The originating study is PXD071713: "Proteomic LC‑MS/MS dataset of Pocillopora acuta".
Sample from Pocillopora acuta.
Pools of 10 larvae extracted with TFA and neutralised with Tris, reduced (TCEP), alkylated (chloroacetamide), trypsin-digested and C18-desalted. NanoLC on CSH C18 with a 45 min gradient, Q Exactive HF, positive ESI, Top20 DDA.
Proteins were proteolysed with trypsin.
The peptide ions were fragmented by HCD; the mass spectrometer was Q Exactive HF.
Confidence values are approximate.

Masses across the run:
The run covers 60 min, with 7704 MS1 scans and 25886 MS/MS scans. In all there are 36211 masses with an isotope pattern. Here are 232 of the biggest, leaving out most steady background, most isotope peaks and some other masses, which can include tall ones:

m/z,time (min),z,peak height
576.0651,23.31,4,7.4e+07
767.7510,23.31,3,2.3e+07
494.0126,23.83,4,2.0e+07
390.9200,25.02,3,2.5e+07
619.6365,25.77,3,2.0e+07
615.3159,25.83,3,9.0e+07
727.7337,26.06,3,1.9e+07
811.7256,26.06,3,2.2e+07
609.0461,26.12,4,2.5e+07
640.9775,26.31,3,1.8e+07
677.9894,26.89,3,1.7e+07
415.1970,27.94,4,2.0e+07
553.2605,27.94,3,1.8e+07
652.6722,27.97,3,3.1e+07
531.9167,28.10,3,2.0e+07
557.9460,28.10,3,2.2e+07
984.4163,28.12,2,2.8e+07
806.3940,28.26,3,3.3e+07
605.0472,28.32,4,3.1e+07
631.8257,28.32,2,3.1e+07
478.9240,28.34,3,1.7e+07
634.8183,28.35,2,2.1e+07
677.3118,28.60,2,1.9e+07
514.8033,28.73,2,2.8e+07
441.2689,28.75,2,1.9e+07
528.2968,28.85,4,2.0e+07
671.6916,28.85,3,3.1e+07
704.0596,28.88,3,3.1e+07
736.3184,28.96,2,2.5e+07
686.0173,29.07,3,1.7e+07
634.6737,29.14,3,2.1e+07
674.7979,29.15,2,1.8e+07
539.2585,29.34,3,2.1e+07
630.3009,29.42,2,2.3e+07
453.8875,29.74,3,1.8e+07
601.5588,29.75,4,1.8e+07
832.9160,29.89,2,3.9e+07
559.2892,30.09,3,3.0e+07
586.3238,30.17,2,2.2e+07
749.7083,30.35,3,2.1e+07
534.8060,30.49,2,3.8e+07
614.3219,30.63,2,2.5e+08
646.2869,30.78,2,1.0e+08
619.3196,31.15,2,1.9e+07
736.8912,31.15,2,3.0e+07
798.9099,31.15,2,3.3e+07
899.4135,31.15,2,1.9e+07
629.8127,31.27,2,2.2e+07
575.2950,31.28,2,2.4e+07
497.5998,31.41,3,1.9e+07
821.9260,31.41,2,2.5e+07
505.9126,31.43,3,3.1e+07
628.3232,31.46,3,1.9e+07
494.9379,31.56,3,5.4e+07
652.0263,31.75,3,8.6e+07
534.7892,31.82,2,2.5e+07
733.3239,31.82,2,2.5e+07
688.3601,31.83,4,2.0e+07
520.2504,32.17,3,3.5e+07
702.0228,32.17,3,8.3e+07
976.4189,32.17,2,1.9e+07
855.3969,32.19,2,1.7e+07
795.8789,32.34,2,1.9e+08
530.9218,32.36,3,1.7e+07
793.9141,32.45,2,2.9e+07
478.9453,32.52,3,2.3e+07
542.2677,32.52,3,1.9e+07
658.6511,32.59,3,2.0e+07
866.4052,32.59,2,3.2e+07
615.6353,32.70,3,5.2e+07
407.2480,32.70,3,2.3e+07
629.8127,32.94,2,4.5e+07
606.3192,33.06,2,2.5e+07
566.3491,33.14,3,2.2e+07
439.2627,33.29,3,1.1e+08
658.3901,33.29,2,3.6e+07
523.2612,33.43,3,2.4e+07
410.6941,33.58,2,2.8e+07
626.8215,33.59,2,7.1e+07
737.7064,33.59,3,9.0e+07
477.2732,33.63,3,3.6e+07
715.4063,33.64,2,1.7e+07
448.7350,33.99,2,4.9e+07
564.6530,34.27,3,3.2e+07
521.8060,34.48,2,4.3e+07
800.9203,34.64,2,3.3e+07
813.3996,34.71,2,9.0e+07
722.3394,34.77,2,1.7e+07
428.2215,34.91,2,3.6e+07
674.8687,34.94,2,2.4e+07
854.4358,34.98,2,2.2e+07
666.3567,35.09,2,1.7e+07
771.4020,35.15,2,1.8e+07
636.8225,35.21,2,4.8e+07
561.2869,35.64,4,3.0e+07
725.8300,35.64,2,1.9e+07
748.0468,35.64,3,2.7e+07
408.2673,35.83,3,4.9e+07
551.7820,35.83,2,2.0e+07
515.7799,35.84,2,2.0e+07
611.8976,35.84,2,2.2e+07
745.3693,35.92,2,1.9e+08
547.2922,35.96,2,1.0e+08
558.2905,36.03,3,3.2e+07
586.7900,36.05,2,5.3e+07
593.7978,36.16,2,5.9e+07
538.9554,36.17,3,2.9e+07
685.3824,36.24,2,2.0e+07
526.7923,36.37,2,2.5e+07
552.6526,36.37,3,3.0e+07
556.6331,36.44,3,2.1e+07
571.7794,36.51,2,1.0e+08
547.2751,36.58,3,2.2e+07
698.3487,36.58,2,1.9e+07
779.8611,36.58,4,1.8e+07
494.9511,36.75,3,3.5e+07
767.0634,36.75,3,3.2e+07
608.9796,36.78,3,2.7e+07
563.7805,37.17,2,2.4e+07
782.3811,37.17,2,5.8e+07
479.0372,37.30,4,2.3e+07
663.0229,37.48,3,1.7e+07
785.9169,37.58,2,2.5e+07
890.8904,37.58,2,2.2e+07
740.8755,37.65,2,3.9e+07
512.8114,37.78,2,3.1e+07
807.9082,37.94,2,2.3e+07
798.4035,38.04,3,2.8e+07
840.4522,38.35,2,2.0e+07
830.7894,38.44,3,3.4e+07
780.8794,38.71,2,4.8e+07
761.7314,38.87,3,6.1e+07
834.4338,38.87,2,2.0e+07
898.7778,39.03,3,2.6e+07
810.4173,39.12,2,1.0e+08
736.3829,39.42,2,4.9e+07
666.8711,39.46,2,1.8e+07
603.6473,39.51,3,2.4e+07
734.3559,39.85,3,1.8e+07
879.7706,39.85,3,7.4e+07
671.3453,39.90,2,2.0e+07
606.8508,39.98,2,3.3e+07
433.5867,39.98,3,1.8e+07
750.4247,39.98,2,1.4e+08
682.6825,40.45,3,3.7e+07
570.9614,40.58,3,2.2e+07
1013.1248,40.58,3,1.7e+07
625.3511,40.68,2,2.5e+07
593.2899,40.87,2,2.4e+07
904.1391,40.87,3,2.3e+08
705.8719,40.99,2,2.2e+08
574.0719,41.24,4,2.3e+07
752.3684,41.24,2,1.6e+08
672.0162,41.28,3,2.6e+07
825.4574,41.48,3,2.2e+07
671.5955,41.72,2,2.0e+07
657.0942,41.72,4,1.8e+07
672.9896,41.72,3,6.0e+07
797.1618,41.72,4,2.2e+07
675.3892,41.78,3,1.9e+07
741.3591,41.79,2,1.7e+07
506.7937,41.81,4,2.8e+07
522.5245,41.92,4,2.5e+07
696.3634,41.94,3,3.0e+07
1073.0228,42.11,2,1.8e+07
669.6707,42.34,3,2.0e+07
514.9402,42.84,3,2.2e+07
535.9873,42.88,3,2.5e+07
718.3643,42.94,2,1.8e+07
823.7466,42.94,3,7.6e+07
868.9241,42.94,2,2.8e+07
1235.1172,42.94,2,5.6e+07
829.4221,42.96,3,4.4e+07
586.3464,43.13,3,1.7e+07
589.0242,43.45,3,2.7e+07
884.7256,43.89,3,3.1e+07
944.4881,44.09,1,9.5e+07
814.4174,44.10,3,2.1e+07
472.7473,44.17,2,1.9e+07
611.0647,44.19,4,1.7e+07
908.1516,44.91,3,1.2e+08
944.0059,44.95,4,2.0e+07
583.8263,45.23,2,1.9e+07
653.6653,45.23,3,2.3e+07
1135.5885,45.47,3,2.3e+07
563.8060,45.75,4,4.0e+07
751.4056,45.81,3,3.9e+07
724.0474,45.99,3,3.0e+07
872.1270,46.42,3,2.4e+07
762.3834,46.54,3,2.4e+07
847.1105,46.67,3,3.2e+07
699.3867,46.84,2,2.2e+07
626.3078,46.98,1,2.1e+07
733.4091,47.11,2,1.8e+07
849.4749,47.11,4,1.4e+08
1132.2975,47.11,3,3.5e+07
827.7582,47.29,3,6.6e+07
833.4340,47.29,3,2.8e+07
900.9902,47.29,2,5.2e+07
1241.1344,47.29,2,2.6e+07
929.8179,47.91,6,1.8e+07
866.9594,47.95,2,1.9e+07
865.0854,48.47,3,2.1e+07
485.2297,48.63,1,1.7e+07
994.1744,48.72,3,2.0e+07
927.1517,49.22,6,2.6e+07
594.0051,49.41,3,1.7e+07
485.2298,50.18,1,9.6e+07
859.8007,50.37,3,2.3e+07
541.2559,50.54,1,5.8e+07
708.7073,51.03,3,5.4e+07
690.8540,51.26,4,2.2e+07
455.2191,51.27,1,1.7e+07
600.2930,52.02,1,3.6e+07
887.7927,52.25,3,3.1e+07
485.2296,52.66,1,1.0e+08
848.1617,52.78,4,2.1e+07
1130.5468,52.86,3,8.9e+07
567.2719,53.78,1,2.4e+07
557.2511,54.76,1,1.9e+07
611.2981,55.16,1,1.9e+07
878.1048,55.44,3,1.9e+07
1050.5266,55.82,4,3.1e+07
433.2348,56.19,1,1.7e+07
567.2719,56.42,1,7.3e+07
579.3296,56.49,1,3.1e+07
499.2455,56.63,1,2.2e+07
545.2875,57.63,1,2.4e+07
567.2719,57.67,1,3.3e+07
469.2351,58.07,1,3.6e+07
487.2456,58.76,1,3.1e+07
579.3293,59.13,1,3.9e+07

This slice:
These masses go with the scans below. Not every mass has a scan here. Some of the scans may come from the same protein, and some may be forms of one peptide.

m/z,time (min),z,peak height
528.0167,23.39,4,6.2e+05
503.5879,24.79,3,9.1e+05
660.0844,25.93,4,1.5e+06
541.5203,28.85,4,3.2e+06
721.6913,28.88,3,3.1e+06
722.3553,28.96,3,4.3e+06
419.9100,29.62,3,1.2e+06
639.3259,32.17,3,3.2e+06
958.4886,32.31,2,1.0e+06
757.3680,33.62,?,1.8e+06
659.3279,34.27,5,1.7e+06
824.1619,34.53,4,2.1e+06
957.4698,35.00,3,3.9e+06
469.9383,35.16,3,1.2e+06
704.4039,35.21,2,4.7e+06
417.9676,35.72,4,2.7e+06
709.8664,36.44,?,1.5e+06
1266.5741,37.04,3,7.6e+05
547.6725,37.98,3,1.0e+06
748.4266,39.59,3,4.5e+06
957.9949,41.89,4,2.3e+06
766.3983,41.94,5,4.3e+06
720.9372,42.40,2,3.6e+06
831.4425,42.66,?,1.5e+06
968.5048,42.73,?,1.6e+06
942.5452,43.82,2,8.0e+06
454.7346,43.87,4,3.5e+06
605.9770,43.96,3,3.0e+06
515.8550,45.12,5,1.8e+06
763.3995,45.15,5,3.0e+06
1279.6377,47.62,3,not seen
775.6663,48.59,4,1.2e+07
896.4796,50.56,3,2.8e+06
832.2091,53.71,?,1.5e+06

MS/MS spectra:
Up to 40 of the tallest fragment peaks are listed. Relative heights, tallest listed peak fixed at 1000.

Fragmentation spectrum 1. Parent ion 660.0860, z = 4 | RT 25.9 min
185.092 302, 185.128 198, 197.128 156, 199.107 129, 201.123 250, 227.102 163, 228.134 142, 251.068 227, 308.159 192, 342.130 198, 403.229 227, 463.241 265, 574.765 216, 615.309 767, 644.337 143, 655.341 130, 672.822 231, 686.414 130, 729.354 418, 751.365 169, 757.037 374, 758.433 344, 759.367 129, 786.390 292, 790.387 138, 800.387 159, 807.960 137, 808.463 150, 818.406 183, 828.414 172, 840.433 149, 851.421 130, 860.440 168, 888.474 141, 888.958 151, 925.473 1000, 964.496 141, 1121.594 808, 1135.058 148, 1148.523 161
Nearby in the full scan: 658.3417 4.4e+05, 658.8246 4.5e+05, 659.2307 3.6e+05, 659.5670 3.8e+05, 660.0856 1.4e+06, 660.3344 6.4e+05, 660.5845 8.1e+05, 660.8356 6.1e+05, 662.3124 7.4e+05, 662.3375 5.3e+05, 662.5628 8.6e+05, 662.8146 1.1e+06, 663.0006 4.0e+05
Fragment annotation: 185.092 internal-PS, 185.128 b(2), 197.128 internal-PV, 199.107 internal-PE-CO, 227.102 internal-PE, 308.159 y(5) 2+, 342.130 internal-PED, 403.229 y(3), 463.241 y(8) 2+, 615.309 y(5), 729.354 y(6), 757.037 y(20) 3+, 818.406 y(22) 3+, 828.414 y(7), 925.473 y(8), 964.496 y(17) 2+, 1121.594 y(10), 1135.058 y(20) 2+
Possible sequences:
1) ALPSPEDYGKDNTKPVPVNPDVER (confidence 0.90)

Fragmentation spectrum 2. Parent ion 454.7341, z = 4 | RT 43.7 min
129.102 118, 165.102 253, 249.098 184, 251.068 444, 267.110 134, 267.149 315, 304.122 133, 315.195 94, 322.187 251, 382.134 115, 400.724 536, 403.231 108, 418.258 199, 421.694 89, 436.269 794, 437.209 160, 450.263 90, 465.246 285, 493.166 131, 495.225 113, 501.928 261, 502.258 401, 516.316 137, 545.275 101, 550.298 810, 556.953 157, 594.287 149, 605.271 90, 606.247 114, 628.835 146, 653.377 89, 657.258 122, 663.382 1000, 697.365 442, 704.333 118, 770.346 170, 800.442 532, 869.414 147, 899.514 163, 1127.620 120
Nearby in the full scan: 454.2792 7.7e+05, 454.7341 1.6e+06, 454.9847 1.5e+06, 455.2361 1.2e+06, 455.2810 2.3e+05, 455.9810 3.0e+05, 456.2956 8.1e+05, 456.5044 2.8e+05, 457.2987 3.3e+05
Fragment annotation: 249.098 internal-HE-H2O, 267.110 internal-HE, 267.149 a(2), 322.187 y(2), 382.134 internal-HED, 400.724 y(6) 2+, 450.263 y(7) 2+, 465.246 y(11) 3+, 550.298 y(4), 556.953 y(13) 3+, 628.835 y(10) 2+, 663.382 y(5), 697.365 y(11) 2+, 800.442 y(6), 899.514 y(7), 1127.620 y(9)
Possible sequences:
1) FFQHEDIVHLLDRF (confidence 0.99)

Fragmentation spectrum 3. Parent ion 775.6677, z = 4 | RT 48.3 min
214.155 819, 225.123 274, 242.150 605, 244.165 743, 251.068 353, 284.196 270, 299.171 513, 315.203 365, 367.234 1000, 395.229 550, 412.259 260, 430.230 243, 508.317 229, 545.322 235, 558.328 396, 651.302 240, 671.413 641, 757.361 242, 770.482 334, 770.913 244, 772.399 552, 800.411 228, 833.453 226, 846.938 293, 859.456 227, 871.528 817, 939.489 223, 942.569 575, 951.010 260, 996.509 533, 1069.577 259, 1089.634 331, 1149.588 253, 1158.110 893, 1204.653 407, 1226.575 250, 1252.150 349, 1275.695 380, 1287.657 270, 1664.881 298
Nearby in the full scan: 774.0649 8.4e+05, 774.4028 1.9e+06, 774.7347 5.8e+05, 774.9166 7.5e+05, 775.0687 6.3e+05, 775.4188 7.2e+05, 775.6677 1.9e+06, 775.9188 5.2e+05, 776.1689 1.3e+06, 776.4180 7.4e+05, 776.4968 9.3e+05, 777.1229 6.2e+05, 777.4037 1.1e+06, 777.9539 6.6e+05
Fragment annotation: 214.155 a(2), 225.123 b(2)-NH3, 242.150 b(2), 244.165 y(2), 284.196 internal-LGI, 299.171 b(3), 315.203 y(3), 395.229 b(4)-NH3, 412.259 b(4), 430.230 y(4), 508.317 b(5)-NH3, 545.322 y(10) 2+, 558.328 y(5), 671.413 y(6), 770.482 y(7), 770.913 p-H2O 4+, 772.399 y(21) 3+, 846.938 b(16)-H2O 2+, 871.528 y(8), 939.489 b(18)-NH3 2+, 942.569 y(9), 951.010 y(17) 2+, 996.509 b(19)-H2O 2+, 1069.577 b(11), 1089.634 y(10), 1149.588 y(21)-NH3 2+, 1158.110 y(21) 2+, 1204.653 y(11), 1252.150 y(23) 2+, 1275.695 y(12), 1287.657 y(24) 2+, 1664.881 y(15)
Possible sequences:
1) QLGIIASTPTSEHVFELADFATVLKDAPK selected as M+1 (confidence 0.99)

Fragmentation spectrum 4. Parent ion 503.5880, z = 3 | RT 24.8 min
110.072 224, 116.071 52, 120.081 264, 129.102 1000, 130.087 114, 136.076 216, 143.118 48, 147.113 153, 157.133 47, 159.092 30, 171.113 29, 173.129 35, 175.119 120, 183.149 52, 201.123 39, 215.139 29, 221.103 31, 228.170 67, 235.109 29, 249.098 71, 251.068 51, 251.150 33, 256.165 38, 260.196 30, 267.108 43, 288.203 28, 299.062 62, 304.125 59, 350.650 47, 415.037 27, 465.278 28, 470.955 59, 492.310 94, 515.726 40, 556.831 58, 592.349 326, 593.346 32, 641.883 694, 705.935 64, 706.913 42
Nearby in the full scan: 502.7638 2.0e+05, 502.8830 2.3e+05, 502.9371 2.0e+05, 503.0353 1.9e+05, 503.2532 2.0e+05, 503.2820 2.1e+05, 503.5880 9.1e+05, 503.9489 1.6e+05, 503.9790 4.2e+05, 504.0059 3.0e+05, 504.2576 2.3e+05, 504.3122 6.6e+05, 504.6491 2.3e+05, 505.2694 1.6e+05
Fragment annotation: 110.072 H immonium, 120.081 F immonium, 129.102 y(1)-H2O, 130.087 y(1)-NH3, 147.113 y(1), 249.098 b(2)-H2O, 260.196 y(2), 267.108 b(2), 515.726 b(9) 2+
Possible sequences:
1) EHMNPHNVAAFIK selected as M+1 (confidence 0.75)
2) something unlisted (confidence 0.25)

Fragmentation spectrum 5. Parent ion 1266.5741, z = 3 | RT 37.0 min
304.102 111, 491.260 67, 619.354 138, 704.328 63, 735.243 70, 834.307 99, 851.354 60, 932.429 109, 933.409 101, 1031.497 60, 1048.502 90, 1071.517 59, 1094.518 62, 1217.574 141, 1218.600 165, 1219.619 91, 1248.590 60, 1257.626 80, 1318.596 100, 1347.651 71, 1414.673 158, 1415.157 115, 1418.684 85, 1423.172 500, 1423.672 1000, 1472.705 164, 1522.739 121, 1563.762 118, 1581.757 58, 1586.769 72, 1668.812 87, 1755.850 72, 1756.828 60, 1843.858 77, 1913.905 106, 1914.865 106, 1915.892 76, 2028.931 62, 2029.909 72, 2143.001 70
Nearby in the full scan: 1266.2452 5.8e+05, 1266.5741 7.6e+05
Fragment annotation: 491.260 y(4), 619.354 y(5), 704.328 internal-PLSDYQ, 735.243 b(7)-NH3, 834.307 b(8)-NH3, 851.354 b(8), 1031.497 y(9)-NH3, 1048.502 y(9), 1071.517 y(20) 2+, 1218.600 y(11), 1347.651 y(12), 1414.673 y(26)-NH3 2+, 1418.684 y(13), 1423.172 y(26) 2+, 1423.672 y(26) 2+ M+1, 1472.705 y(27) 2+, 1563.762 y(14)-H2O, 1581.757 y(14), 1586.769 y(29) 2+, 1668.812 y(15), 1755.850 y(16), 1913.905 y(18), 2028.931 y(19)
Possible sequences:
1) NCANGYEVVPLSDYQLDASSSYAEGINEADKTQSR selected as M+3 (confidence 0.55)
2) NCANGYEVVPLSDYQ[+0.9840]LDASSSYAEGINEADKTQSR selected as M+2 (confidence 0.15)
3) NCAN[+0.9840]GYEVVPLSDYQLDASSSYAEGINEADKTQSR selected as M+2 (confidence 0.15)
4) something unlisted (confidence 0.15)

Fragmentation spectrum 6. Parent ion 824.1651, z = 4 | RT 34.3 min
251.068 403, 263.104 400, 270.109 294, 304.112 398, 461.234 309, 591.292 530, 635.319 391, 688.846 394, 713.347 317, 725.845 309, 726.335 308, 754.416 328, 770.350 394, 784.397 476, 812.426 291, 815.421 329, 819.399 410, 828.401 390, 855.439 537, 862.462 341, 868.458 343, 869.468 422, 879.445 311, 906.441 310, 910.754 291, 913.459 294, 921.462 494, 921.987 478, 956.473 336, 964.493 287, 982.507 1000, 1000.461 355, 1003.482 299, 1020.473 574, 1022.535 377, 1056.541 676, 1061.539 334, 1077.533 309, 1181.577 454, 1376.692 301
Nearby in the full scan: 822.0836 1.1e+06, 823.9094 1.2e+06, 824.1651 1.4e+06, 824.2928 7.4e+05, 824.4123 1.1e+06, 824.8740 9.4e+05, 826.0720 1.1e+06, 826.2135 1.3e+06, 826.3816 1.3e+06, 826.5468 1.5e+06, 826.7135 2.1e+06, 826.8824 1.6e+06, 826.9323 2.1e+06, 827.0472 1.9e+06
Fragment annotation: 270.109 internal-PGD, 461.234 y(7) 2+, 591.292 y(9) 2+, 725.845 y(12) 2+, 754.416 b(6), 784.397 y(6), 819.399 p-H2O 4+, 868.458 b(7), 869.468 b(7) M+1, 913.459 b(15)-NH3 2+, 921.462 y(7), 921.987 b(15) 2+, 964.493 b(8)-H2O, 982.507 b(8), 1056.541 b(18) 2+, 1061.539 b(9)-H2O, 1181.577 y(9)
Possible sequences:
1) IRQNEINNPKFNFLNPGDPYHAYFQQK selected as M+1 (confidence 0.90)

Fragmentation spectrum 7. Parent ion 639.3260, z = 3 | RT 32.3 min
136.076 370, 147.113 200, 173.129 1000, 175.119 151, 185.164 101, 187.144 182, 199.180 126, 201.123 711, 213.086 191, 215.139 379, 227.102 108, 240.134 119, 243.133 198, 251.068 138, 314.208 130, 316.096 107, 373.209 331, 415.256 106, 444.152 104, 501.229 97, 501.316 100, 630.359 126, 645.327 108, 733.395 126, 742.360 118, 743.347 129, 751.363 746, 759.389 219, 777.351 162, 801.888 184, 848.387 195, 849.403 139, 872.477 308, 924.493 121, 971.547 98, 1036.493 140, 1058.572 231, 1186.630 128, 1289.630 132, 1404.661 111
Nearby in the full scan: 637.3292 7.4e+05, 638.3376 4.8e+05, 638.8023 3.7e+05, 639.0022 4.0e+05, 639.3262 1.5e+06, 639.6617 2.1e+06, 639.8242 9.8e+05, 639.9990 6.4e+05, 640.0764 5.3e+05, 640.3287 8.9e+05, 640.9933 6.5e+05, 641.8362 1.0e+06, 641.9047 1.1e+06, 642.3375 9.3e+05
Fragment annotation: 147.113 y(1), 173.129 a(2), 187.144 internal-LT-CO, 201.123 b(2), 213.086 internal-PD, 215.139 internal-LT, 227.102 internal-PE, 243.133 internal-LE, 314.208 b(3), 316.096 internal-PDC, 373.209 y(3), 415.256 b(4), 444.152 internal-PDCGA, 645.327 y(12) 2+, 742.360 y(6)-NH3, 751.363 y(14) 2+, 759.389 y(6), 801.888 y(15) 2+, 872.477 y(7), 971.547 y(8), 1058.572 y(9), 1186.630 y(11), 1289.630 y(12), 1404.661 y(13)
Possible sequences:
1) SLLTPDCGASVLEEKPEK (confidence 0.90)

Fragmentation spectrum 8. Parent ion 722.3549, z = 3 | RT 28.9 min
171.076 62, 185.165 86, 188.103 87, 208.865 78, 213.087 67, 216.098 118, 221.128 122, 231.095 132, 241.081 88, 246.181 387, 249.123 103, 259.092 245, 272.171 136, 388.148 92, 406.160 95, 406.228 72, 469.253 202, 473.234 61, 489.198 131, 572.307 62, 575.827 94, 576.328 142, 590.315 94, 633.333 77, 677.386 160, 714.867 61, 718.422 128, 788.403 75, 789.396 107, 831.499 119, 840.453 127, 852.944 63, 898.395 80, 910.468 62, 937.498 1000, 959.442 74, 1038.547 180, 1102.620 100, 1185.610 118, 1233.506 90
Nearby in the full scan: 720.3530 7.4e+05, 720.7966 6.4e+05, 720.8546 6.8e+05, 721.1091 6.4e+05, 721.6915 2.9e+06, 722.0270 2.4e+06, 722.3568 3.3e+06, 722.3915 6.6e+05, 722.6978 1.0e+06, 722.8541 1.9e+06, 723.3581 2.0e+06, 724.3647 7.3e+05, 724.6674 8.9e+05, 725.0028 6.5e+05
Fragment annotation: 188.103 a(2), 216.098 b(2), 246.181 y(2), 473.234 internal-KQTD, 572.307 y(5)-H2O, 590.315 y(5), 633.333 y(11) 2+, 714.867 y(12) 2+, 718.422 y(6), 788.403 y(13) 2+, 831.499 y(7), 898.395 b(7), 959.442 b(16) 2+, 1102.620 y(10), 1233.506 b(10)
Possible sequences:
1) NTEDKFYYGDVLKQTDVK selected as M+2 (confidence 0.90)

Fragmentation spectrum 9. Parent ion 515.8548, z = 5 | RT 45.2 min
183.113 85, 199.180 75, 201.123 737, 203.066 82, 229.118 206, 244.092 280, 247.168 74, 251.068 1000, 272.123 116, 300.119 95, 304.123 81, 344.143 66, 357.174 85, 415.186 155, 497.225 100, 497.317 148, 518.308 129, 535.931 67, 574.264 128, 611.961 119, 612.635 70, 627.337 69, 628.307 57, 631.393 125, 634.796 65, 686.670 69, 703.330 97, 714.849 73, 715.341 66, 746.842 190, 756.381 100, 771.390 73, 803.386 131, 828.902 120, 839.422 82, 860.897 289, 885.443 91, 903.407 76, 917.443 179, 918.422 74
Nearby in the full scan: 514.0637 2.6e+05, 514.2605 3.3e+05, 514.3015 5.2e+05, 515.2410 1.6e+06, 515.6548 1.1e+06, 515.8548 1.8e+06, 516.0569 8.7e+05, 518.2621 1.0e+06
Fragment annotation: 272.123 b(3), 344.143 internal-DLD, 357.174 internal-LDQ, 415.186 y(3), 497.225 y(4)-NH3, 535.931 y(13) 3+, 574.264 y(14) 3+, 611.961 y(15) 3+, 627.337 y(5), 634.796 y(10) 2+, 703.330 y(11) 2+, 746.842 y(12) 2+, 756.381 y(6), 803.386 y(13) 2+, 828.902 y(14)-CH4SO 2+, 839.422 y(7)-CH4SO, 860.897 y(14) 2+, 885.443 y(15)-CH4SO 2+, 903.407 y(7), 917.443 y(15) 2+
Possible sequences:
1) GVDLDQLLDLSHDHLM[+15.9949]ELVHCR selected as M+1 (confidence 0.90)

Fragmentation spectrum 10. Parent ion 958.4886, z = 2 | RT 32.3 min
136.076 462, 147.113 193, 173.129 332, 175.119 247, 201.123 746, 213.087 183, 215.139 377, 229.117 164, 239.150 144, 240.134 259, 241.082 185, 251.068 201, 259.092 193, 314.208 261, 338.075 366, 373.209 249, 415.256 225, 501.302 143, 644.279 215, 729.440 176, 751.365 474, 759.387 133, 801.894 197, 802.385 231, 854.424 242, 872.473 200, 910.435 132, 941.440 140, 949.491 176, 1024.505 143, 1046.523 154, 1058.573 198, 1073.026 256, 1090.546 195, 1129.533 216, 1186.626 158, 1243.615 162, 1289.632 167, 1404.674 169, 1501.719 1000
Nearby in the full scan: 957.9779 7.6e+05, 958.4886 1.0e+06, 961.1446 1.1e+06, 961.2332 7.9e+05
The same neutral mass as scan 7, in a different charge state and at about the same time. Shared peaks include that scan's y(6), y(7), y(9), y(11), y(12), y(13), y(14) 2+ and y(15) 2+.
Fragment annotation: 147.113 y(1), 173.129 a(2), 201.123 b(2), 213.087 internal-PD, 215.139 internal-LT, 241.082 internal-EE-H2O, 259.092 internal-EE, 314.208 b(3), 373.209 y(3), 415.256 b(4), 501.302 y(4), 751.365 y(14) 2+, 759.387 y(6), 801.894 y(15) 2+, 872.473 y(7), 949.491 p-H2O 2+, 1058.573 y(9), 1186.626 y(11), 1289.632 y(12), 1404.674 y(13), 1501.719 y(14)
Possible sequences:
1) SLLTPDCGASVLEEKPEK (confidence 0.90)

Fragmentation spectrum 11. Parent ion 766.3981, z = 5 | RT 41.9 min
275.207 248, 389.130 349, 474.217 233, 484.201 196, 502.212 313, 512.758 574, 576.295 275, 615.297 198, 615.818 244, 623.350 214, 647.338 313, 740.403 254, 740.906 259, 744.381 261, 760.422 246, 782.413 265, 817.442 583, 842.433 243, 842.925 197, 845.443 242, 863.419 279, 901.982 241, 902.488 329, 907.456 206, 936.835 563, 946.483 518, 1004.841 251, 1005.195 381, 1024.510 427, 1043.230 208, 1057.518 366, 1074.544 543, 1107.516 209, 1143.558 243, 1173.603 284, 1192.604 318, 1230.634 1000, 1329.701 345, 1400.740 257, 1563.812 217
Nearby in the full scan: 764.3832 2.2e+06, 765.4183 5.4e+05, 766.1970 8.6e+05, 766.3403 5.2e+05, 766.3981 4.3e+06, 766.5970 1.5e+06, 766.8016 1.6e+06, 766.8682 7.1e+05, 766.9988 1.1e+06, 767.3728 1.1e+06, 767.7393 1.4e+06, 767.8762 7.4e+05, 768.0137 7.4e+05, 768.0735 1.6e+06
Fragment annotation: 275.207 y(2), 389.130 internal-SGED, 474.217 b(5), 576.295 y(5), 615.818 y(12) 2+, 647.338 y(6), 760.422 y(7), 782.413 y(15) 2+, 817.442 y(8), 936.835 y(27) 3+, 946.483 y(9), 1004.841 y(29) 3+, 1057.518 y(10)-NH3, 1074.544 y(10), 1173.603 y(11), 1230.634 y(12), 1329.701 y(13), 1400.740 y(14), 1563.812 y(15)
Possible sequences:
1) SISGEDLLGM[+15.9949]PTAQLHKAEVAVYAVGVQEGLADADKK selected as M+1 (confidence 0.85)
2) something unlisted (confidence 0.15)

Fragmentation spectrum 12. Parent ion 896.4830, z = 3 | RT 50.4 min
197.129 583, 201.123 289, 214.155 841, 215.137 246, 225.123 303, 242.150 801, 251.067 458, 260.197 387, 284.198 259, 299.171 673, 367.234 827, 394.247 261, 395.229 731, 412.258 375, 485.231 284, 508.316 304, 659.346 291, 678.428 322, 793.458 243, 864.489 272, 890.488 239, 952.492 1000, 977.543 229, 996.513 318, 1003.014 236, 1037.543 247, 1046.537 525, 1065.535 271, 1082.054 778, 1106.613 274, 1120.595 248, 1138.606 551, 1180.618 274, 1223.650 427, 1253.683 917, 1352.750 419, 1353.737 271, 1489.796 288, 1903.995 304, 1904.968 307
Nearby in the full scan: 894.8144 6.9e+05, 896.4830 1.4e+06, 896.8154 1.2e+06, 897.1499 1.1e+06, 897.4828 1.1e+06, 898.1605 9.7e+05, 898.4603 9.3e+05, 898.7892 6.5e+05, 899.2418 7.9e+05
Fragment annotation: 201.123 internal-TV, 214.155 a(2), 225.123 b(2)-NH3, 242.150 b(2), 260.197 y(2), 284.198 internal-LGI, 299.171 b(3), 394.247 b(4)-H2O, 395.229 b(4)-NH3, 412.258 b(4), 508.316 b(5)-NH3, 659.346 b(13)-H2O 2+, 678.428 y(6), 793.458 y(7), 864.489 y(8), 890.488 p-H2O 3+, 952.492 y(17) 2+, 996.513 b(19)-H2O 2+, 1003.014 y(18) 2+, 1037.543 y(19)-H2O 2+, 1046.537 y(19) 2+, 1082.054 y(20) 2+, 1106.613 y(10), 1138.606 y(21) 2+, 1180.618 b(12)-H2O, 1223.650 y(23) 2+, 1253.683 y(11), 1352.750 y(12), 1489.796 y(13), 1903.995 y(17)
Possible sequences:
1) QLGIIASTPTSEHVFELADFATVLK (confidence 0.99)

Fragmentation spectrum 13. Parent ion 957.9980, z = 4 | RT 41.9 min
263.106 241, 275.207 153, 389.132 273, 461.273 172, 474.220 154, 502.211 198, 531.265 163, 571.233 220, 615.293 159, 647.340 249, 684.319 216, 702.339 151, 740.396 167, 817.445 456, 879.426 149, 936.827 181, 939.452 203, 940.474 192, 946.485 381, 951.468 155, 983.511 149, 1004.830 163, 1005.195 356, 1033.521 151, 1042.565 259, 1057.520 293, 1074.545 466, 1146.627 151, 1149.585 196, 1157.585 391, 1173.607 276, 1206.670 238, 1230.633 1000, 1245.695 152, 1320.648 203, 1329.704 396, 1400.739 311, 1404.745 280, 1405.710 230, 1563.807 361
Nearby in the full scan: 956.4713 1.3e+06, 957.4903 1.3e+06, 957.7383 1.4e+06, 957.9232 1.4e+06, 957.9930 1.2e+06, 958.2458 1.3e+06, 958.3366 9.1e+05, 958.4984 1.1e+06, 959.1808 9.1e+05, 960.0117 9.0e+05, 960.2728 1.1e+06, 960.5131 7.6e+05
Fragment annotation: 275.207 y(2), 389.132 internal-SGED, 461.273 y(4), 474.220 b(5), 571.233 b(6)-H2O, 647.340 y(6), 684.319 b(7)-H2O, 702.339 b(7), 817.445 y(8), 936.827 y(27) 3+, 946.485 y(9), 1057.520 y(10)-NH3, 1074.545 y(10), 1173.607 y(11), 1230.633 y(12), 1329.704 y(13), 1400.739 y(14), 1404.745 y(27) 2+, 1563.807 y(15)
Possible sequences:
1) SISGEDLLGM[+15.9949]PTAQLHKAEVAVYAVGVQEGLADADKK selected as M+2 (confidence 0.85)
2) something unlisted (confidence 0.15)

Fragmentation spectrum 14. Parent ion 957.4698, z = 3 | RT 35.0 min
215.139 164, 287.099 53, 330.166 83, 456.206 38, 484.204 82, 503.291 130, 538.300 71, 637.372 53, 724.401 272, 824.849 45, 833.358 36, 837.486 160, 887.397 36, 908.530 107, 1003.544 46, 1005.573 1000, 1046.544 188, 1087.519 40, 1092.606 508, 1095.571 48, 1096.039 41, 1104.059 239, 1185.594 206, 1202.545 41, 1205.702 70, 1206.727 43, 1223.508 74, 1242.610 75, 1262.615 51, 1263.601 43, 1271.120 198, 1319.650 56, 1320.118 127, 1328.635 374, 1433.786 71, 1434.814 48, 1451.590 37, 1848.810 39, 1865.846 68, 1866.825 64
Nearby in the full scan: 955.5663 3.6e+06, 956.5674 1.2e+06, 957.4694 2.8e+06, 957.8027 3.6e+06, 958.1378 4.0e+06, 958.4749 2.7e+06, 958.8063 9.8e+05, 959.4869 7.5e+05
Fragment annotation: 215.139 b(2), 287.099 internal-DGN, 330.166 b(3), 484.204 b(5)-NH3, 503.291 y(9) 2+, 538.300 y(4), 637.372 y(5), 724.401 y(6), 824.849 b(15)-NH3 2+, 833.358 b(15) 2+, 837.486 y(7), 908.530 y(8), 1005.573 y(9), 1046.544 y(19) 2+, 1092.606 y(10), 1104.059 y(20) 2+, 1185.594 y(21) 2+, 1205.702 y(11), 1242.610 y(22) 2+, 1262.615 y(23)-NH3 2+, 1271.120 y(23) 2+, 1320.118 y(24)-NH3 2+, 1328.635 y(24) 2+, 1433.786 y(13), 1848.810 b(17)-NH3, 1865.846 b(17)
Possible sequences:
1) TLDGNYDSNSRVDNNLSPAISVSYLR (confidence 0.99)

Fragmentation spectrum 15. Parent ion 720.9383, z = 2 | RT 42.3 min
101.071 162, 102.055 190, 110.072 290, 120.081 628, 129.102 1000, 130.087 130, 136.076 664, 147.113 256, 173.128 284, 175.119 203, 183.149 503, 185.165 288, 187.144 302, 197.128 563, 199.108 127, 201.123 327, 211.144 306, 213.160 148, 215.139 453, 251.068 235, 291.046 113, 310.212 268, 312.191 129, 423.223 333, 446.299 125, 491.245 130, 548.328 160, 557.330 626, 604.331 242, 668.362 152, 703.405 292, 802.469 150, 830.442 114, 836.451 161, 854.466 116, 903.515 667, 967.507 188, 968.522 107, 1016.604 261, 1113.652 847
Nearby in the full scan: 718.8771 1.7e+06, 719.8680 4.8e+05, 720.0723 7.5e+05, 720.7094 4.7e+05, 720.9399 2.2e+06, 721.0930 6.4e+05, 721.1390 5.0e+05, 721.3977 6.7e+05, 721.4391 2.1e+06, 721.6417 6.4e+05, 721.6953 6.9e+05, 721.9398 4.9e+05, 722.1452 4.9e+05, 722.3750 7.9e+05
Fragment annotation: 101.071 Q immonium, 129.102 y(1)-H2O, 130.087 y(1)-NH3, 147.113 y(1), 187.144 a(2), 197.128 b(2)-H2O, 215.139 b(2), 310.212 b(3)-H2O, 312.191 internal-TLP, 446.299 y(4), 548.328 y(10)-H2O 2+, 557.330 y(10) 2+, 668.362 internal-PLTDQI, 802.469 y(7), 903.515 y(8), 1016.604 y(9), 1113.652 y(10)
Possible sequences:
1) LTLPLTDQISVIK (confidence 0.99)

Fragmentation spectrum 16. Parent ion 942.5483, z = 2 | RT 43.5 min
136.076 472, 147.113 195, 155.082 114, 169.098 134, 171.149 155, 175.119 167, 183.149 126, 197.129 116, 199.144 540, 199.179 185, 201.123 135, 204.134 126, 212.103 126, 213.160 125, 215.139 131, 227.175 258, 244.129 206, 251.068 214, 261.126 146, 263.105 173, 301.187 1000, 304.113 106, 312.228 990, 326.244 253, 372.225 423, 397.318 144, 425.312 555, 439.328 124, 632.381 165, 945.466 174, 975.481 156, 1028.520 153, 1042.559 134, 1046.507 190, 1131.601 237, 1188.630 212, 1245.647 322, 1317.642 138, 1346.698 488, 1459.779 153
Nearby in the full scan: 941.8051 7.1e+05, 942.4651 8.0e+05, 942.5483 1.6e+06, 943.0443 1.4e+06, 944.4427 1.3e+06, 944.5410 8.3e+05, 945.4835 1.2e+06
Fragment annotation: 147.113 y(1), 155.082 internal-GP, 169.098 internal-AP, 171.149 a(2), 197.129 internal-IT-H2O, 199.144 b(2), 199.179 internal-IL-CO, 204.134 y(2), 212.103 internal-GGP, 213.160 internal-VI, 215.139 internal-IT, 227.175 internal-IL, 301.187 y(3), 304.113 internal-SSE, 312.228 b(3), 326.244 internal-VIL, 372.225 y(4), 397.318 a(4), 425.312 b(4), 439.328 internal-VILI, 632.381 y(6), 1131.601 y(11), 1188.630 y(12), 1245.647 y(13), 1346.698 y(14), 1459.779 y(15)
Possible sequences:
1) VVILITGGPSSEVFLAPGK (confidence 0.99)

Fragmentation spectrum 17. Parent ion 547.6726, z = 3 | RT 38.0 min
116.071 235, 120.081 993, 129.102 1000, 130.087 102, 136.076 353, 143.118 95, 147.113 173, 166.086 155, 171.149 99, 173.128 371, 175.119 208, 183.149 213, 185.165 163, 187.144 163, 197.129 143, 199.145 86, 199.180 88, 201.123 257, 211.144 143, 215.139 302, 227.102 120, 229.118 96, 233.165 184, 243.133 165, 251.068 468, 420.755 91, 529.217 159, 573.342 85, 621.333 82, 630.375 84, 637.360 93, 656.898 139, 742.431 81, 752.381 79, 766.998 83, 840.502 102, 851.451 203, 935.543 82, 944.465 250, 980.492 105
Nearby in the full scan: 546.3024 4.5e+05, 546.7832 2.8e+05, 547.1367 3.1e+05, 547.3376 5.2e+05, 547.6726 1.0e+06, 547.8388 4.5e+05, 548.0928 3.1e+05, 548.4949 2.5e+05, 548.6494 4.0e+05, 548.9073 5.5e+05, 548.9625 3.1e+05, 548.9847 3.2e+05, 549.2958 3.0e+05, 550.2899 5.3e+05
Fragment annotation: 129.102 y(1)-H2O, 130.087 y(1)-NH3, 147.113 y(1), 187.144 a(2), 197.129 b(2)-H2O, 201.123 y(2)-NH3, 215.139 b(2), 656.898 y(12) 2+
Possible sequences:
1) LTLPLTDQISVIKAK selected as M+1 (confidence 0.60)
2) something unlisted (confidence 0.40)

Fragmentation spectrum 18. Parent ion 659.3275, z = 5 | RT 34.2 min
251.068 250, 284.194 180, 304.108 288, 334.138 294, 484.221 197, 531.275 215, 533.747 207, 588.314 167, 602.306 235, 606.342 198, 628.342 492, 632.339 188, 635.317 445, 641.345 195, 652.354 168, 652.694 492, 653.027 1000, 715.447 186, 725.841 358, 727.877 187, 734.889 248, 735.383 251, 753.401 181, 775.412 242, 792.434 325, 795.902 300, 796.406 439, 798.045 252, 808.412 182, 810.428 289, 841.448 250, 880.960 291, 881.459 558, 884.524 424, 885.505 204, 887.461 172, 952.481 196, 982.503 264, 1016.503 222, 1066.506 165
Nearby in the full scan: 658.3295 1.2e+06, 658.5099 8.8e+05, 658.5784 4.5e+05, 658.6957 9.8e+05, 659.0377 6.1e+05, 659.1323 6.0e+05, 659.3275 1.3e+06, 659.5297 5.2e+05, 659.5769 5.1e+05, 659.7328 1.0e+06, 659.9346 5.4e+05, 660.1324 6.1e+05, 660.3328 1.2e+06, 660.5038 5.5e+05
Fragment annotation: 484.221 y(12) 3+, 531.275 b(9)-H2O 2+, 641.345 b(5), 725.841 y(12) 2+, 734.889 b(12) 2+, 808.412 b(13) 2+, 982.503 b(8)
Possible sequences:
1) IRQNEINNPKFNFLNPGDPYHAYFQQK (confidence 0.45)
2) something unlisted (confidence 0.55)

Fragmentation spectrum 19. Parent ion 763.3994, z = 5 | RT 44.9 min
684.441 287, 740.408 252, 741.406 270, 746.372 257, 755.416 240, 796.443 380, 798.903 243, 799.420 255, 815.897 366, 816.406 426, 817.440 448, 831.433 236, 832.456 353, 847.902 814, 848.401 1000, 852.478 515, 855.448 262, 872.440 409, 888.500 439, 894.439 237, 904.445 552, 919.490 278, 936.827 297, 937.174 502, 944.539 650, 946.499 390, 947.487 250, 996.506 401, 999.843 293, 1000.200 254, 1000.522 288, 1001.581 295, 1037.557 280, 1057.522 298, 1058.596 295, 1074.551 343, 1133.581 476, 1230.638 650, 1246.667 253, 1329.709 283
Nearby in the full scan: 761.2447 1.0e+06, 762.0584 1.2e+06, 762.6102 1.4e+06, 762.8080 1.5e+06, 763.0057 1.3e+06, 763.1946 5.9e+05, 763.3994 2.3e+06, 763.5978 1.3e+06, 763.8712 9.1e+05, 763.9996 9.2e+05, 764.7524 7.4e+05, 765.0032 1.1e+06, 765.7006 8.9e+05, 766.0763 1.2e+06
Fragment annotation: 817.440 y(8), 872.440 b(9), 936.827 y(27) 3+, 946.499 y(9), 1057.522 y(10)-NH3, 1074.551 y(10), 1230.638 y(12), 1329.709 y(13)
Possible sequences:
1) SISGEDLLGMPTAQLHKAEVAVYAVGVQEGLADADKK selected as M+2 (confidence 0.60)
2) something unlisted (confidence 0.40)

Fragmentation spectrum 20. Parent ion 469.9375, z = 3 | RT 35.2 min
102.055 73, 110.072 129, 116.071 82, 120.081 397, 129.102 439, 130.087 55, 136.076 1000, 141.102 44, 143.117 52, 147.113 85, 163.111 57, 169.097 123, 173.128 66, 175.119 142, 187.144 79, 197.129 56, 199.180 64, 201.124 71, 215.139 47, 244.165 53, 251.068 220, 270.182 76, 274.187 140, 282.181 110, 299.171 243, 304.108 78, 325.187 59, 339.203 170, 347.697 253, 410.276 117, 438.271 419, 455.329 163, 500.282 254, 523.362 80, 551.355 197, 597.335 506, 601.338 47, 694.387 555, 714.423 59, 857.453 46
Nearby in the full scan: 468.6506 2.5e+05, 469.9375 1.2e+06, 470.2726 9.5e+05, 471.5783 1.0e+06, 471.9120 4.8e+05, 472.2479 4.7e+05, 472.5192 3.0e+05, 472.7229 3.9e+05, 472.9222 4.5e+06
Fragment annotation: 102.055 E immonium, 136.076 Y immonium, 141.102 a(2), 169.097 b(2), 175.119 y(1), 270.182 internal-IGV, 274.187 y(2), 282.181 b(3), 299.171 y(5) 2+, 339.203 b(4), 347.697 y(6) 2+, 410.276 a(5), 438.271 b(5), 500.282 y(4), 523.362 a(6), 551.355 b(6), 597.335 y(5), 694.387 y(6), 714.423 b(7), 857.453 y(7)
Possible sequences:
1) PAIGVIYPPPEVR (confidence 0.99)

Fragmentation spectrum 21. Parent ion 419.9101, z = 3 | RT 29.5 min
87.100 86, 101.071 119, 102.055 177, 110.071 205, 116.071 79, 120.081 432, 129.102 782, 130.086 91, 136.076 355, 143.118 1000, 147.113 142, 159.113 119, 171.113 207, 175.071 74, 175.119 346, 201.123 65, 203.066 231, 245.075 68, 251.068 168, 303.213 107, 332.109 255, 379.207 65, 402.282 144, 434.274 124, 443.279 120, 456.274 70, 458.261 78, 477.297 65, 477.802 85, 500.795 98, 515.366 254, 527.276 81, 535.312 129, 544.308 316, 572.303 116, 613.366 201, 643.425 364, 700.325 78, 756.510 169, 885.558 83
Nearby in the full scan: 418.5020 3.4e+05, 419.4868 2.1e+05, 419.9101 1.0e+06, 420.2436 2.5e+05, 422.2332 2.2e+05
Fragment annotation: 101.071 Q immonium, 102.055 E immonium, 143.118 a(2), 171.113 b(2), 175.071 internal-SD-CO, 175.119 y(1), 201.123 internal-LS, 203.066 internal-SD, 245.075 internal-DE, 303.213 y(2), 332.109 internal-SDE, 402.282 y(3), 434.274 y(7)-H2O 2+, 443.279 y(7) 2+, 500.795 y(8) 2+, 515.366 y(4), 544.308 y(9) 2+, 643.425 y(5), 756.510 y(6), 885.558 y(7)
Possible sequences:
1) GLSDELQLVKR (confidence 0.99)

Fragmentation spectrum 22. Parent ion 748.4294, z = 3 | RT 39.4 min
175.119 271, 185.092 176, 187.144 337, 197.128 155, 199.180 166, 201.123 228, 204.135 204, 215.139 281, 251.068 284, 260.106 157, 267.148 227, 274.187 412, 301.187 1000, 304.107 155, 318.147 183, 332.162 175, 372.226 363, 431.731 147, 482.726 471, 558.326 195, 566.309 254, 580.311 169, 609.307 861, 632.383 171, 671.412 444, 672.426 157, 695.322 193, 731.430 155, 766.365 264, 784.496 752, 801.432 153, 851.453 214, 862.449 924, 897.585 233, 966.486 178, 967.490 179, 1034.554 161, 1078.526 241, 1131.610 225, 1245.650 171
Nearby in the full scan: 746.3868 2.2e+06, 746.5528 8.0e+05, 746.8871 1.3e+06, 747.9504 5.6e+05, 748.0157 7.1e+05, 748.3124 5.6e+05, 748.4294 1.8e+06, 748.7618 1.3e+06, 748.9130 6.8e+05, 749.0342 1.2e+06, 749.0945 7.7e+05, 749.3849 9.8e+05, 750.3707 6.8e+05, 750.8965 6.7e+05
Compared with scan 16, this peptide measures about 359.18 Da heavier. Recurring here: scan 16's y(2), y(3), y(4), y(6), y(11) and y(13). Moved by the same mass: that scan's b(2) to 558.326 (b(6) here), b(3) to 671.412 (b(7) here), b(4) to 784.496 (b(8) here).
Fragment annotation: 204.135 y(2), 301.187 y(3), 372.226 y(4), 558.326 b(6), 566.309 y(11) 2+, 632.383 y(6), 671.412 b(7), 784.496 b(8), 897.585 b(9), 1034.554 y(10), 1131.610 y(11), 1245.650 y(13)
Possible sequences:
1) SGSKVVILITGGPSSEVFLAPGK (confidence 0.99)

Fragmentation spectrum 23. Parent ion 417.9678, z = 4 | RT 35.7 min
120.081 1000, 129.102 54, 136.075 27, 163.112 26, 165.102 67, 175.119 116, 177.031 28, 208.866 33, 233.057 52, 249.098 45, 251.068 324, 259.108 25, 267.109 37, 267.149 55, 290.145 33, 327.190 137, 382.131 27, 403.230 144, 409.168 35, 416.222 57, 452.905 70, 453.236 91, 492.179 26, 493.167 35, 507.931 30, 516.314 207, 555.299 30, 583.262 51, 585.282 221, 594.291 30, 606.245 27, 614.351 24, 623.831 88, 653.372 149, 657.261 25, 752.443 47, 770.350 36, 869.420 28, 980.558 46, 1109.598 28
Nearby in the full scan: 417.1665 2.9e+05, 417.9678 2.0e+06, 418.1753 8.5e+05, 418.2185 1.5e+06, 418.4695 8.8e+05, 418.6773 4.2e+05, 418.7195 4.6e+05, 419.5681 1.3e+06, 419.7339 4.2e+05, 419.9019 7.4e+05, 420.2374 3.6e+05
Compared with scan 2, this peptide measures about 147.07 Da lighter. Moved by the same mass, divided by the ion's charge: that scan's y(2) to 175.119 (y(1) here), y(4) to 403.230 (y(3) here), y(5) to 516.314 (y(4) here), y(6) to 653.372 (y(5) here), y(6) 2+ to 327.190 (y(5) 2+ here).
Fragment annotation: 120.081 F immonium, 175.119 y(1), 249.098 internal-HE-H2O, 267.109 internal-HE, 267.149 a(2), 290.145 y(2), 327.190 y(5) 2+, 403.230 y(3), 416.222 y(10) 3+, 507.931 y(12) 3+, 516.314 y(4), 555.299 y(9) 2+, 623.831 y(10) 2+, 653.372 y(5), 752.443 y(6), 980.558 y(8), 1109.598 y(9)
Possible sequences:
1) FFQHEDIVHLLDR (confidence 0.99)

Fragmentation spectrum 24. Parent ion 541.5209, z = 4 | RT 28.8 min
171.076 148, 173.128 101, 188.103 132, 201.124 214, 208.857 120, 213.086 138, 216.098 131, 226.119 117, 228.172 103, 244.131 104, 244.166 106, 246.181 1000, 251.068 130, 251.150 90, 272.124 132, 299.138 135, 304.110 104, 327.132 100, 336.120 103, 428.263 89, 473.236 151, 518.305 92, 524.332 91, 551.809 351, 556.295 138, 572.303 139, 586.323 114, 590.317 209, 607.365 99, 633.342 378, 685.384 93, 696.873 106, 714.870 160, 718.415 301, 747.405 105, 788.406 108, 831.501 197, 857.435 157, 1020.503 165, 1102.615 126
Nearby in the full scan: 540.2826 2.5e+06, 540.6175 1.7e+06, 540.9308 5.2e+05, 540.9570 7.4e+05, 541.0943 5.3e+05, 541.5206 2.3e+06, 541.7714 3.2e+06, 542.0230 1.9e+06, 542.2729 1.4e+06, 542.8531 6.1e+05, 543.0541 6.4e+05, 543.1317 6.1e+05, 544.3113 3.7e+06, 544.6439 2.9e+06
Fragment annotation: 188.103 a(2), 216.098 b(2), 228.172 y(2)-H2O, 244.131 internal-DK, 246.181 y(2), 272.124 internal-GDV, 327.132 b(3)-H2O, 336.120 internal-YGD, 473.236 internal-KQTD, 551.809 y(10) 2+, 572.303 y(5)-H2O, 590.317 y(5), 633.342 y(11) 2+, 714.870 y(12) 2+, 718.415 y(6), 788.406 y(13) 2+, 831.501 y(7), 1102.615 y(10)
Possible sequences:
1) NTEDKFYYGDVLKQTDVK (confidence 0.99)

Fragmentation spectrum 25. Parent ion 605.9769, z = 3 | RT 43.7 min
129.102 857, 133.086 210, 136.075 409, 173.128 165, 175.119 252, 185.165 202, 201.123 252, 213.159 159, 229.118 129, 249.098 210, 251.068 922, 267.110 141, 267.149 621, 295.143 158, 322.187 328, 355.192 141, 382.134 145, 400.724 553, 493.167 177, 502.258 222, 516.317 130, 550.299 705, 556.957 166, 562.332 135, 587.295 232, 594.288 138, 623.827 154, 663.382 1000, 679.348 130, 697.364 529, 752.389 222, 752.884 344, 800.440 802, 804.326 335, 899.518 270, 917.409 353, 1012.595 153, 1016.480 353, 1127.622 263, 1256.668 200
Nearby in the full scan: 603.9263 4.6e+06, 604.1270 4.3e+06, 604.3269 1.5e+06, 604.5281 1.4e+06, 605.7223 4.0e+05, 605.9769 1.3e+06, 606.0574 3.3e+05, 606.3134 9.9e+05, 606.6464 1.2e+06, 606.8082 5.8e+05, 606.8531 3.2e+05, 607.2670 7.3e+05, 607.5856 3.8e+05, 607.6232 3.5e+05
Same neutral mass as scan 2, in a different charge state and at about the same time. The peaks in common include that scan's y(4), y(5), y(6), y(6) 2+, y(7), y(9), y(11) 2+ and y(13) 3+.
Fragment annotation: 185.165 internal-IV-CO, 201.123 internal-DI-CO, 213.159 internal-IV, 229.118 internal-DI, 249.098 internal-HE-H2O, 267.110 internal-HE, 267.149 a(2), 295.143 b(2), 322.187 y(2), 382.134 internal-HED, 400.724 y(6) 2+, 550.299 y(4), 556.957 y(13) 3+, 663.382 y(5), 697.364 y(11) 2+, 752.389 y(12)-H2O 2+, 752.884 y(12)-NH3 2+, 800.440 y(6), 804.326 b(6), 899.518 y(7), 917.409 b(7), 1012.595 y(8), 1016.480 b(8), 1127.622 y(9), 1256.668 y(10)
Possible sequences:
1) FFQHEDIVHLLDRF (confidence 0.99)

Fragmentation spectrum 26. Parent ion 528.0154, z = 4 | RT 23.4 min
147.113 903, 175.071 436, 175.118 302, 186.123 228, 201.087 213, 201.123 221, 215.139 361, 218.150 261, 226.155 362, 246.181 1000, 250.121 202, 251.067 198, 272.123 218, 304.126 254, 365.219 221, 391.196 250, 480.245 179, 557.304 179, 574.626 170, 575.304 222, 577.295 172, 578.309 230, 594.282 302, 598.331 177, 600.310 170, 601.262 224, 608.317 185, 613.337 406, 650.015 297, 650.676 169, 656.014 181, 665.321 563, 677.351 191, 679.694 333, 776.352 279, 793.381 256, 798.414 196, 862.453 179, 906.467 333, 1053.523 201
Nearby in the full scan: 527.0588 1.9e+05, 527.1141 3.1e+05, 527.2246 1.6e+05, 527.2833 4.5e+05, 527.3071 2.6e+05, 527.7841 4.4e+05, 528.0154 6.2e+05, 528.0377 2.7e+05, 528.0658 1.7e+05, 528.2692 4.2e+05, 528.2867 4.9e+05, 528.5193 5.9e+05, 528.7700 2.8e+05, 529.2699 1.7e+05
Fragment annotation: 147.113 y(1), 175.071 a(2), 246.181 y(2), 574.626 y(14) 3+, 613.337 b(6)
Possible sequences:
1) DSGKPKVELEDQFM[+15.9949]KDVK (confidence 0.60)
2) something unlisted (confidence 0.40)

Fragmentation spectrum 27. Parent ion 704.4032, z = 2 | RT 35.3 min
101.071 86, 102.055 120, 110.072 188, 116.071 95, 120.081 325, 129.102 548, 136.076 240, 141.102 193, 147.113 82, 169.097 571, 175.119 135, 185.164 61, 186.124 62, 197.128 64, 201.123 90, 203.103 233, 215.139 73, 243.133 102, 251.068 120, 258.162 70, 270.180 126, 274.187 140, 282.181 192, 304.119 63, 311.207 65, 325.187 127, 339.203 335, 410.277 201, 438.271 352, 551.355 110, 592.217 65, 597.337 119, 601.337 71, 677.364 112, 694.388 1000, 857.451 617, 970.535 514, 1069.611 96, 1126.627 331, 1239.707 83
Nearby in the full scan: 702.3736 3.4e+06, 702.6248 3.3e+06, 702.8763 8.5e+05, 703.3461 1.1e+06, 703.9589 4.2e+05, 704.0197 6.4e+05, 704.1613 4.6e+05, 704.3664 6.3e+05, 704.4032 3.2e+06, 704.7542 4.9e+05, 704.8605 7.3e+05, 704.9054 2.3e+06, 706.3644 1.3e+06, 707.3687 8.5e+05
Same neutral mass as scan 20, in a different charge state and at about the same time. The peaks in common include scan 20's b(4), b(5), b(6), y(1), y(2), y(5), y(6) and y(7).
Fragment annotation: 102.055 E immonium, 136.076 Y immonium, 141.102 a(2), 169.097 b(2), 175.119 y(1), 270.180 internal-IGV, 274.187 y(2), 282.181 b(3), 311.207 a(4), 339.203 b(4), 410.277 a(5), 438.271 b(5), 551.355 b(6), 597.337 y(5), 677.364 y(6)-NH3, 694.388 y(6), 857.451 y(7), 970.535 y(8), 1069.611 y(9), 1126.627 y(10), 1239.707 y(11)
Possible sequences:
1) PAIGVIYPPPEVR (confidence 0.99)

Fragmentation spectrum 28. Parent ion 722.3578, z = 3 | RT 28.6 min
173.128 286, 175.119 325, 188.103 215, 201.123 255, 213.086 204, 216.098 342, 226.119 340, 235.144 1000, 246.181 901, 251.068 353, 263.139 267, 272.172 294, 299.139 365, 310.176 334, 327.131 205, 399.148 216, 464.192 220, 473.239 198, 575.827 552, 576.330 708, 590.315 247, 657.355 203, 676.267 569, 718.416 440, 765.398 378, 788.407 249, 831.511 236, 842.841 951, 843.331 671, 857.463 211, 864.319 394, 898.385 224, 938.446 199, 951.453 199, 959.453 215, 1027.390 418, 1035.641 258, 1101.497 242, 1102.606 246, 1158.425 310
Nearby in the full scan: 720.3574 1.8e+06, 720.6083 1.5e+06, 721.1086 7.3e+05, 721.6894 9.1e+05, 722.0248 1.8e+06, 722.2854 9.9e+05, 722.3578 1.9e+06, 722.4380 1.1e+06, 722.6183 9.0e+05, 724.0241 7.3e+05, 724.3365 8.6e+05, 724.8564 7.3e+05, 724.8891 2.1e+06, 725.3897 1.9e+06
Fragment annotation: 188.103 a(2), 216.098 b(2), 246.181 y(2), 327.131 b(3)-H2O, 473.239 internal-KQTD, 590.315 y(5), 718.416 y(6), 788.407 y(13) 2+, 898.385 b(7), 959.453 b(16) 2+, 1102.606 y(10)
Possible sequences:
1) NTEDKFYYGDVLKQTDVK selected as M+2 (confidence 0.90)

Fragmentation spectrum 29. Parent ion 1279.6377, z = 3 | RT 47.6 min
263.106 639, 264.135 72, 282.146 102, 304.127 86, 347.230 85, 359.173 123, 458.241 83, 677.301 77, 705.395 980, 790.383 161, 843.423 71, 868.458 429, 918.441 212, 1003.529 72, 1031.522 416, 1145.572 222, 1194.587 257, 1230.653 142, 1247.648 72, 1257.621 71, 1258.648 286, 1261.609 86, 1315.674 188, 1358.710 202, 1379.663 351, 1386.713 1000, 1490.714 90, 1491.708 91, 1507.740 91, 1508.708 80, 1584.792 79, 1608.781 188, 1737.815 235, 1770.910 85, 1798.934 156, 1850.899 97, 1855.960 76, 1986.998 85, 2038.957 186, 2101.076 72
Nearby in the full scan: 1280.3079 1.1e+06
Fragment annotation: 347.230 y(3), 359.173 internal-PNF, 458.241 internal-PNFV, 677.301 b(5), 705.395 y(6), 790.383 b(6), 843.423 b(15) 2+, 868.458 y(7), 918.441 b(7), 1003.529 a(8), 1031.522 b(8), 1145.572 b(9), 1194.587 y(9), 1230.653 a(10), 1258.648 b(10), 1261.609 y(22) 2+, 1315.674 b(11), 1358.710 a(12), 1379.663 y(11), 1386.713 b(12), 1490.714 y(12)-NH3, 1491.708 y(12)-NH3 M+1, 1507.740 y(12), 1584.792 b(14), 1608.781 y(13), 1737.815 y(14), 1798.934 b(16), 1850.899 y(15), 1855.960 b(17), 1986.998 b(18), 2038.957 y(17)
Possible sequences:
1) DRNQYLQLNLGAPTTIGMIETQGQYYYPNFVTK (confidence 0.99)

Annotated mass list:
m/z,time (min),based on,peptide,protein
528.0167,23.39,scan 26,DSGKPKVELEDQFM[+15.9949]KDVK (uncertain),"AB hydrolase-1 domain-containing protein (A0A3M6TSH4), if the peptide is right"
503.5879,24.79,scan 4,EHMNPHNVAAFIK selected as M+1 (uncertain),"AB hydrolase-1 domain-containing protein (A0A3M6TSH4), if the peptide is right"
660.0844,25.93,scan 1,ALPSPEDYGKDNTKPVPVNPDVER,Microsomal glutathione S-transferase 1 (A0A3M6U213)
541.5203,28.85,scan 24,NTEDKFYYGDVLKQTDVK,AB hydrolase-1 domain-containing protein (A0A3M6TSH4)
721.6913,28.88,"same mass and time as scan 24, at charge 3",NTEDKFYYGDVLKQTDVK,AB hydrolase-1 domain-containing protein (A0A3M6TSH4)
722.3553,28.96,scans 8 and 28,NTEDKFYYGDVLKQTDVK selected as M+2,AB hydrolase-1 domain-containing protein (A0A3M6TSH4)
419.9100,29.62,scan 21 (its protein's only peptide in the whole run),GLSDELQLVKR,Uncharacterized protein (A0A3M6TXJ0) (rests on one peptide)
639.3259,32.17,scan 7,SLLTPDCGASVLEEKPEK,AB hydrolase-1 domain-containing protein (A0A3M6TSH4)
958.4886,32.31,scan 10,SLLTPDCGASVLEEKPEK,AB hydrolase-1 domain-containing protein (A0A3M6TSH4)
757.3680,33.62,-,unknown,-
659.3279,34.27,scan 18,IRQNEINNPKFNFLNPGDPYHAYFQQK (only a guess),"Splicing factor 3A subunit 1 (A0AAU9VN31), if the peptide is right"
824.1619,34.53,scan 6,IRQNEINNPKFNFLNPGDPYHAYFQQK selected as M+1,Splicing factor 3A subunit 1 (A0AAU9VN31)
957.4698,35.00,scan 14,TLDGNYDSNSRVDNNLSPAISVSYLR,Uncharacterized protein (A0AAU9XTS5)
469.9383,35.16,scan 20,PAIGVIYPPPEVR,Splicing factor 3A subunit 1 (A0AAU9VN31)
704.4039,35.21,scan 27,PAIGVIYPPPEVR,Splicing factor 3A subunit 1 (A0AAU9VN31)
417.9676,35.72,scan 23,FFQHEDIVHLLDR,AB hydrolase-1 domain-containing protein (A0A3M6TSH4)
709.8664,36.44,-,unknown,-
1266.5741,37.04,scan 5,NCANGYEVVPLSDYQLDASSSYAEGINEADKTQSR selected as M+3 (uncertain),Uncharacterized protein (A0AAU9XTS5)
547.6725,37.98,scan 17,LTLPLTDQISVIKAK selected as M+1 (uncertain),"Splicing factor 3A subunit 1 (A0AAU9VN31), if the peptide is right"
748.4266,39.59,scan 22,SGSKVVILITGGPSSEVFLAPGK,Uncharacterized protein (A0AAU9XTS5)
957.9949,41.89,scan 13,SISGEDLLGM[+15.9949]PTAQLHKAEVAVYAVGVQEGLADADKK selected as M+2,Uncharacterized protein (A0AAU9XTS5)
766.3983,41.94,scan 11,SISGEDLLGM[+15.9949]PTAQLHKAEVAVYAVGVQEGLADADKK selected as M+1,Uncharacterized protein (A0AAU9XTS5)
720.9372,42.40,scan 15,LTLPLTDQISVIK,Splicing factor 3A subunit 1 (A0AAU9VN31)
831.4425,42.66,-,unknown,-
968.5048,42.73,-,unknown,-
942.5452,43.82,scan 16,VVILITGGPSSEVFLAPGK,Uncharacterized protein (A0AAU9XTS5)
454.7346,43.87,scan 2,FFQHEDIVHLLDRF,AB hydrolase-1 domain-containing protein (A0A3M6TSH4)
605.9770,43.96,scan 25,FFQHEDIVHLLDRF,AB hydrolase-1 domain-containing protein (A0A3M6TSH4)
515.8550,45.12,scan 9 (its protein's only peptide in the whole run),GVDLDQLLDLSHDHLM[+15.9949]ELVHCR selected as M+1,40S ribosomal protein S15 (A0A3M6UR16) (rests on one peptide)
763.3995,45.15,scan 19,SISGEDLLGMPTAQLHKAEVAVYAVGVQEGLADADKK selected as M+2 (uncertain),"Uncharacterized protein (A0AAU9XTS5), if the peptide is right"
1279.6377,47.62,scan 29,DRNQYLQLNLGAPTTIGMIETQGQYYYPNFVTK,Uncharacterized protein (A0AAU9XTS5)
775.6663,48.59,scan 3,QLGIIASTPTSEHVFELADFATVLKDAPK selected as M+1,Uncharacterized protein (A0AAU9XTS5)
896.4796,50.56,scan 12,QLGIIASTPTSEHVFELADFATVLK,Uncharacterized protein (A0AAU9XTS5)
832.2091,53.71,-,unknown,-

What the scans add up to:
- Scans 2, 7, 8, 10, 23, 24, 25 and 28: 4 peptides of AB hydrolase-1 domain-containing protein (pdam_00011202, A0A3M6TSH4, Pocillopora damicornis). These scans cover residues 59-72, 256-273 and 276-293 of its 335 residues. Scans 4 and 26 may belong here too.
- Scans 3, 5, 11, 12, 13, 14, 16, 22 and 29: 8 peptides of Uncharacterized protein (PMEA_00030605, A0AAU9XTS5, Pocillopora meandrina). These scans cover residues 406-465, 470-498, 668-702, 732-764 and 782-807 of its 880 residues. Scan 19 may belong here too.
- Scans 6, 15, 20 and 27: 3 peptides of Splicing factor 3A subunit 1 (PMEA_00000373, A0AAU9VN31, Pocillopora meandrina). These scans cover residues 2-14, 35-61 and 663-675 of its 727 residues. Scans 17 and 18 may belong here too.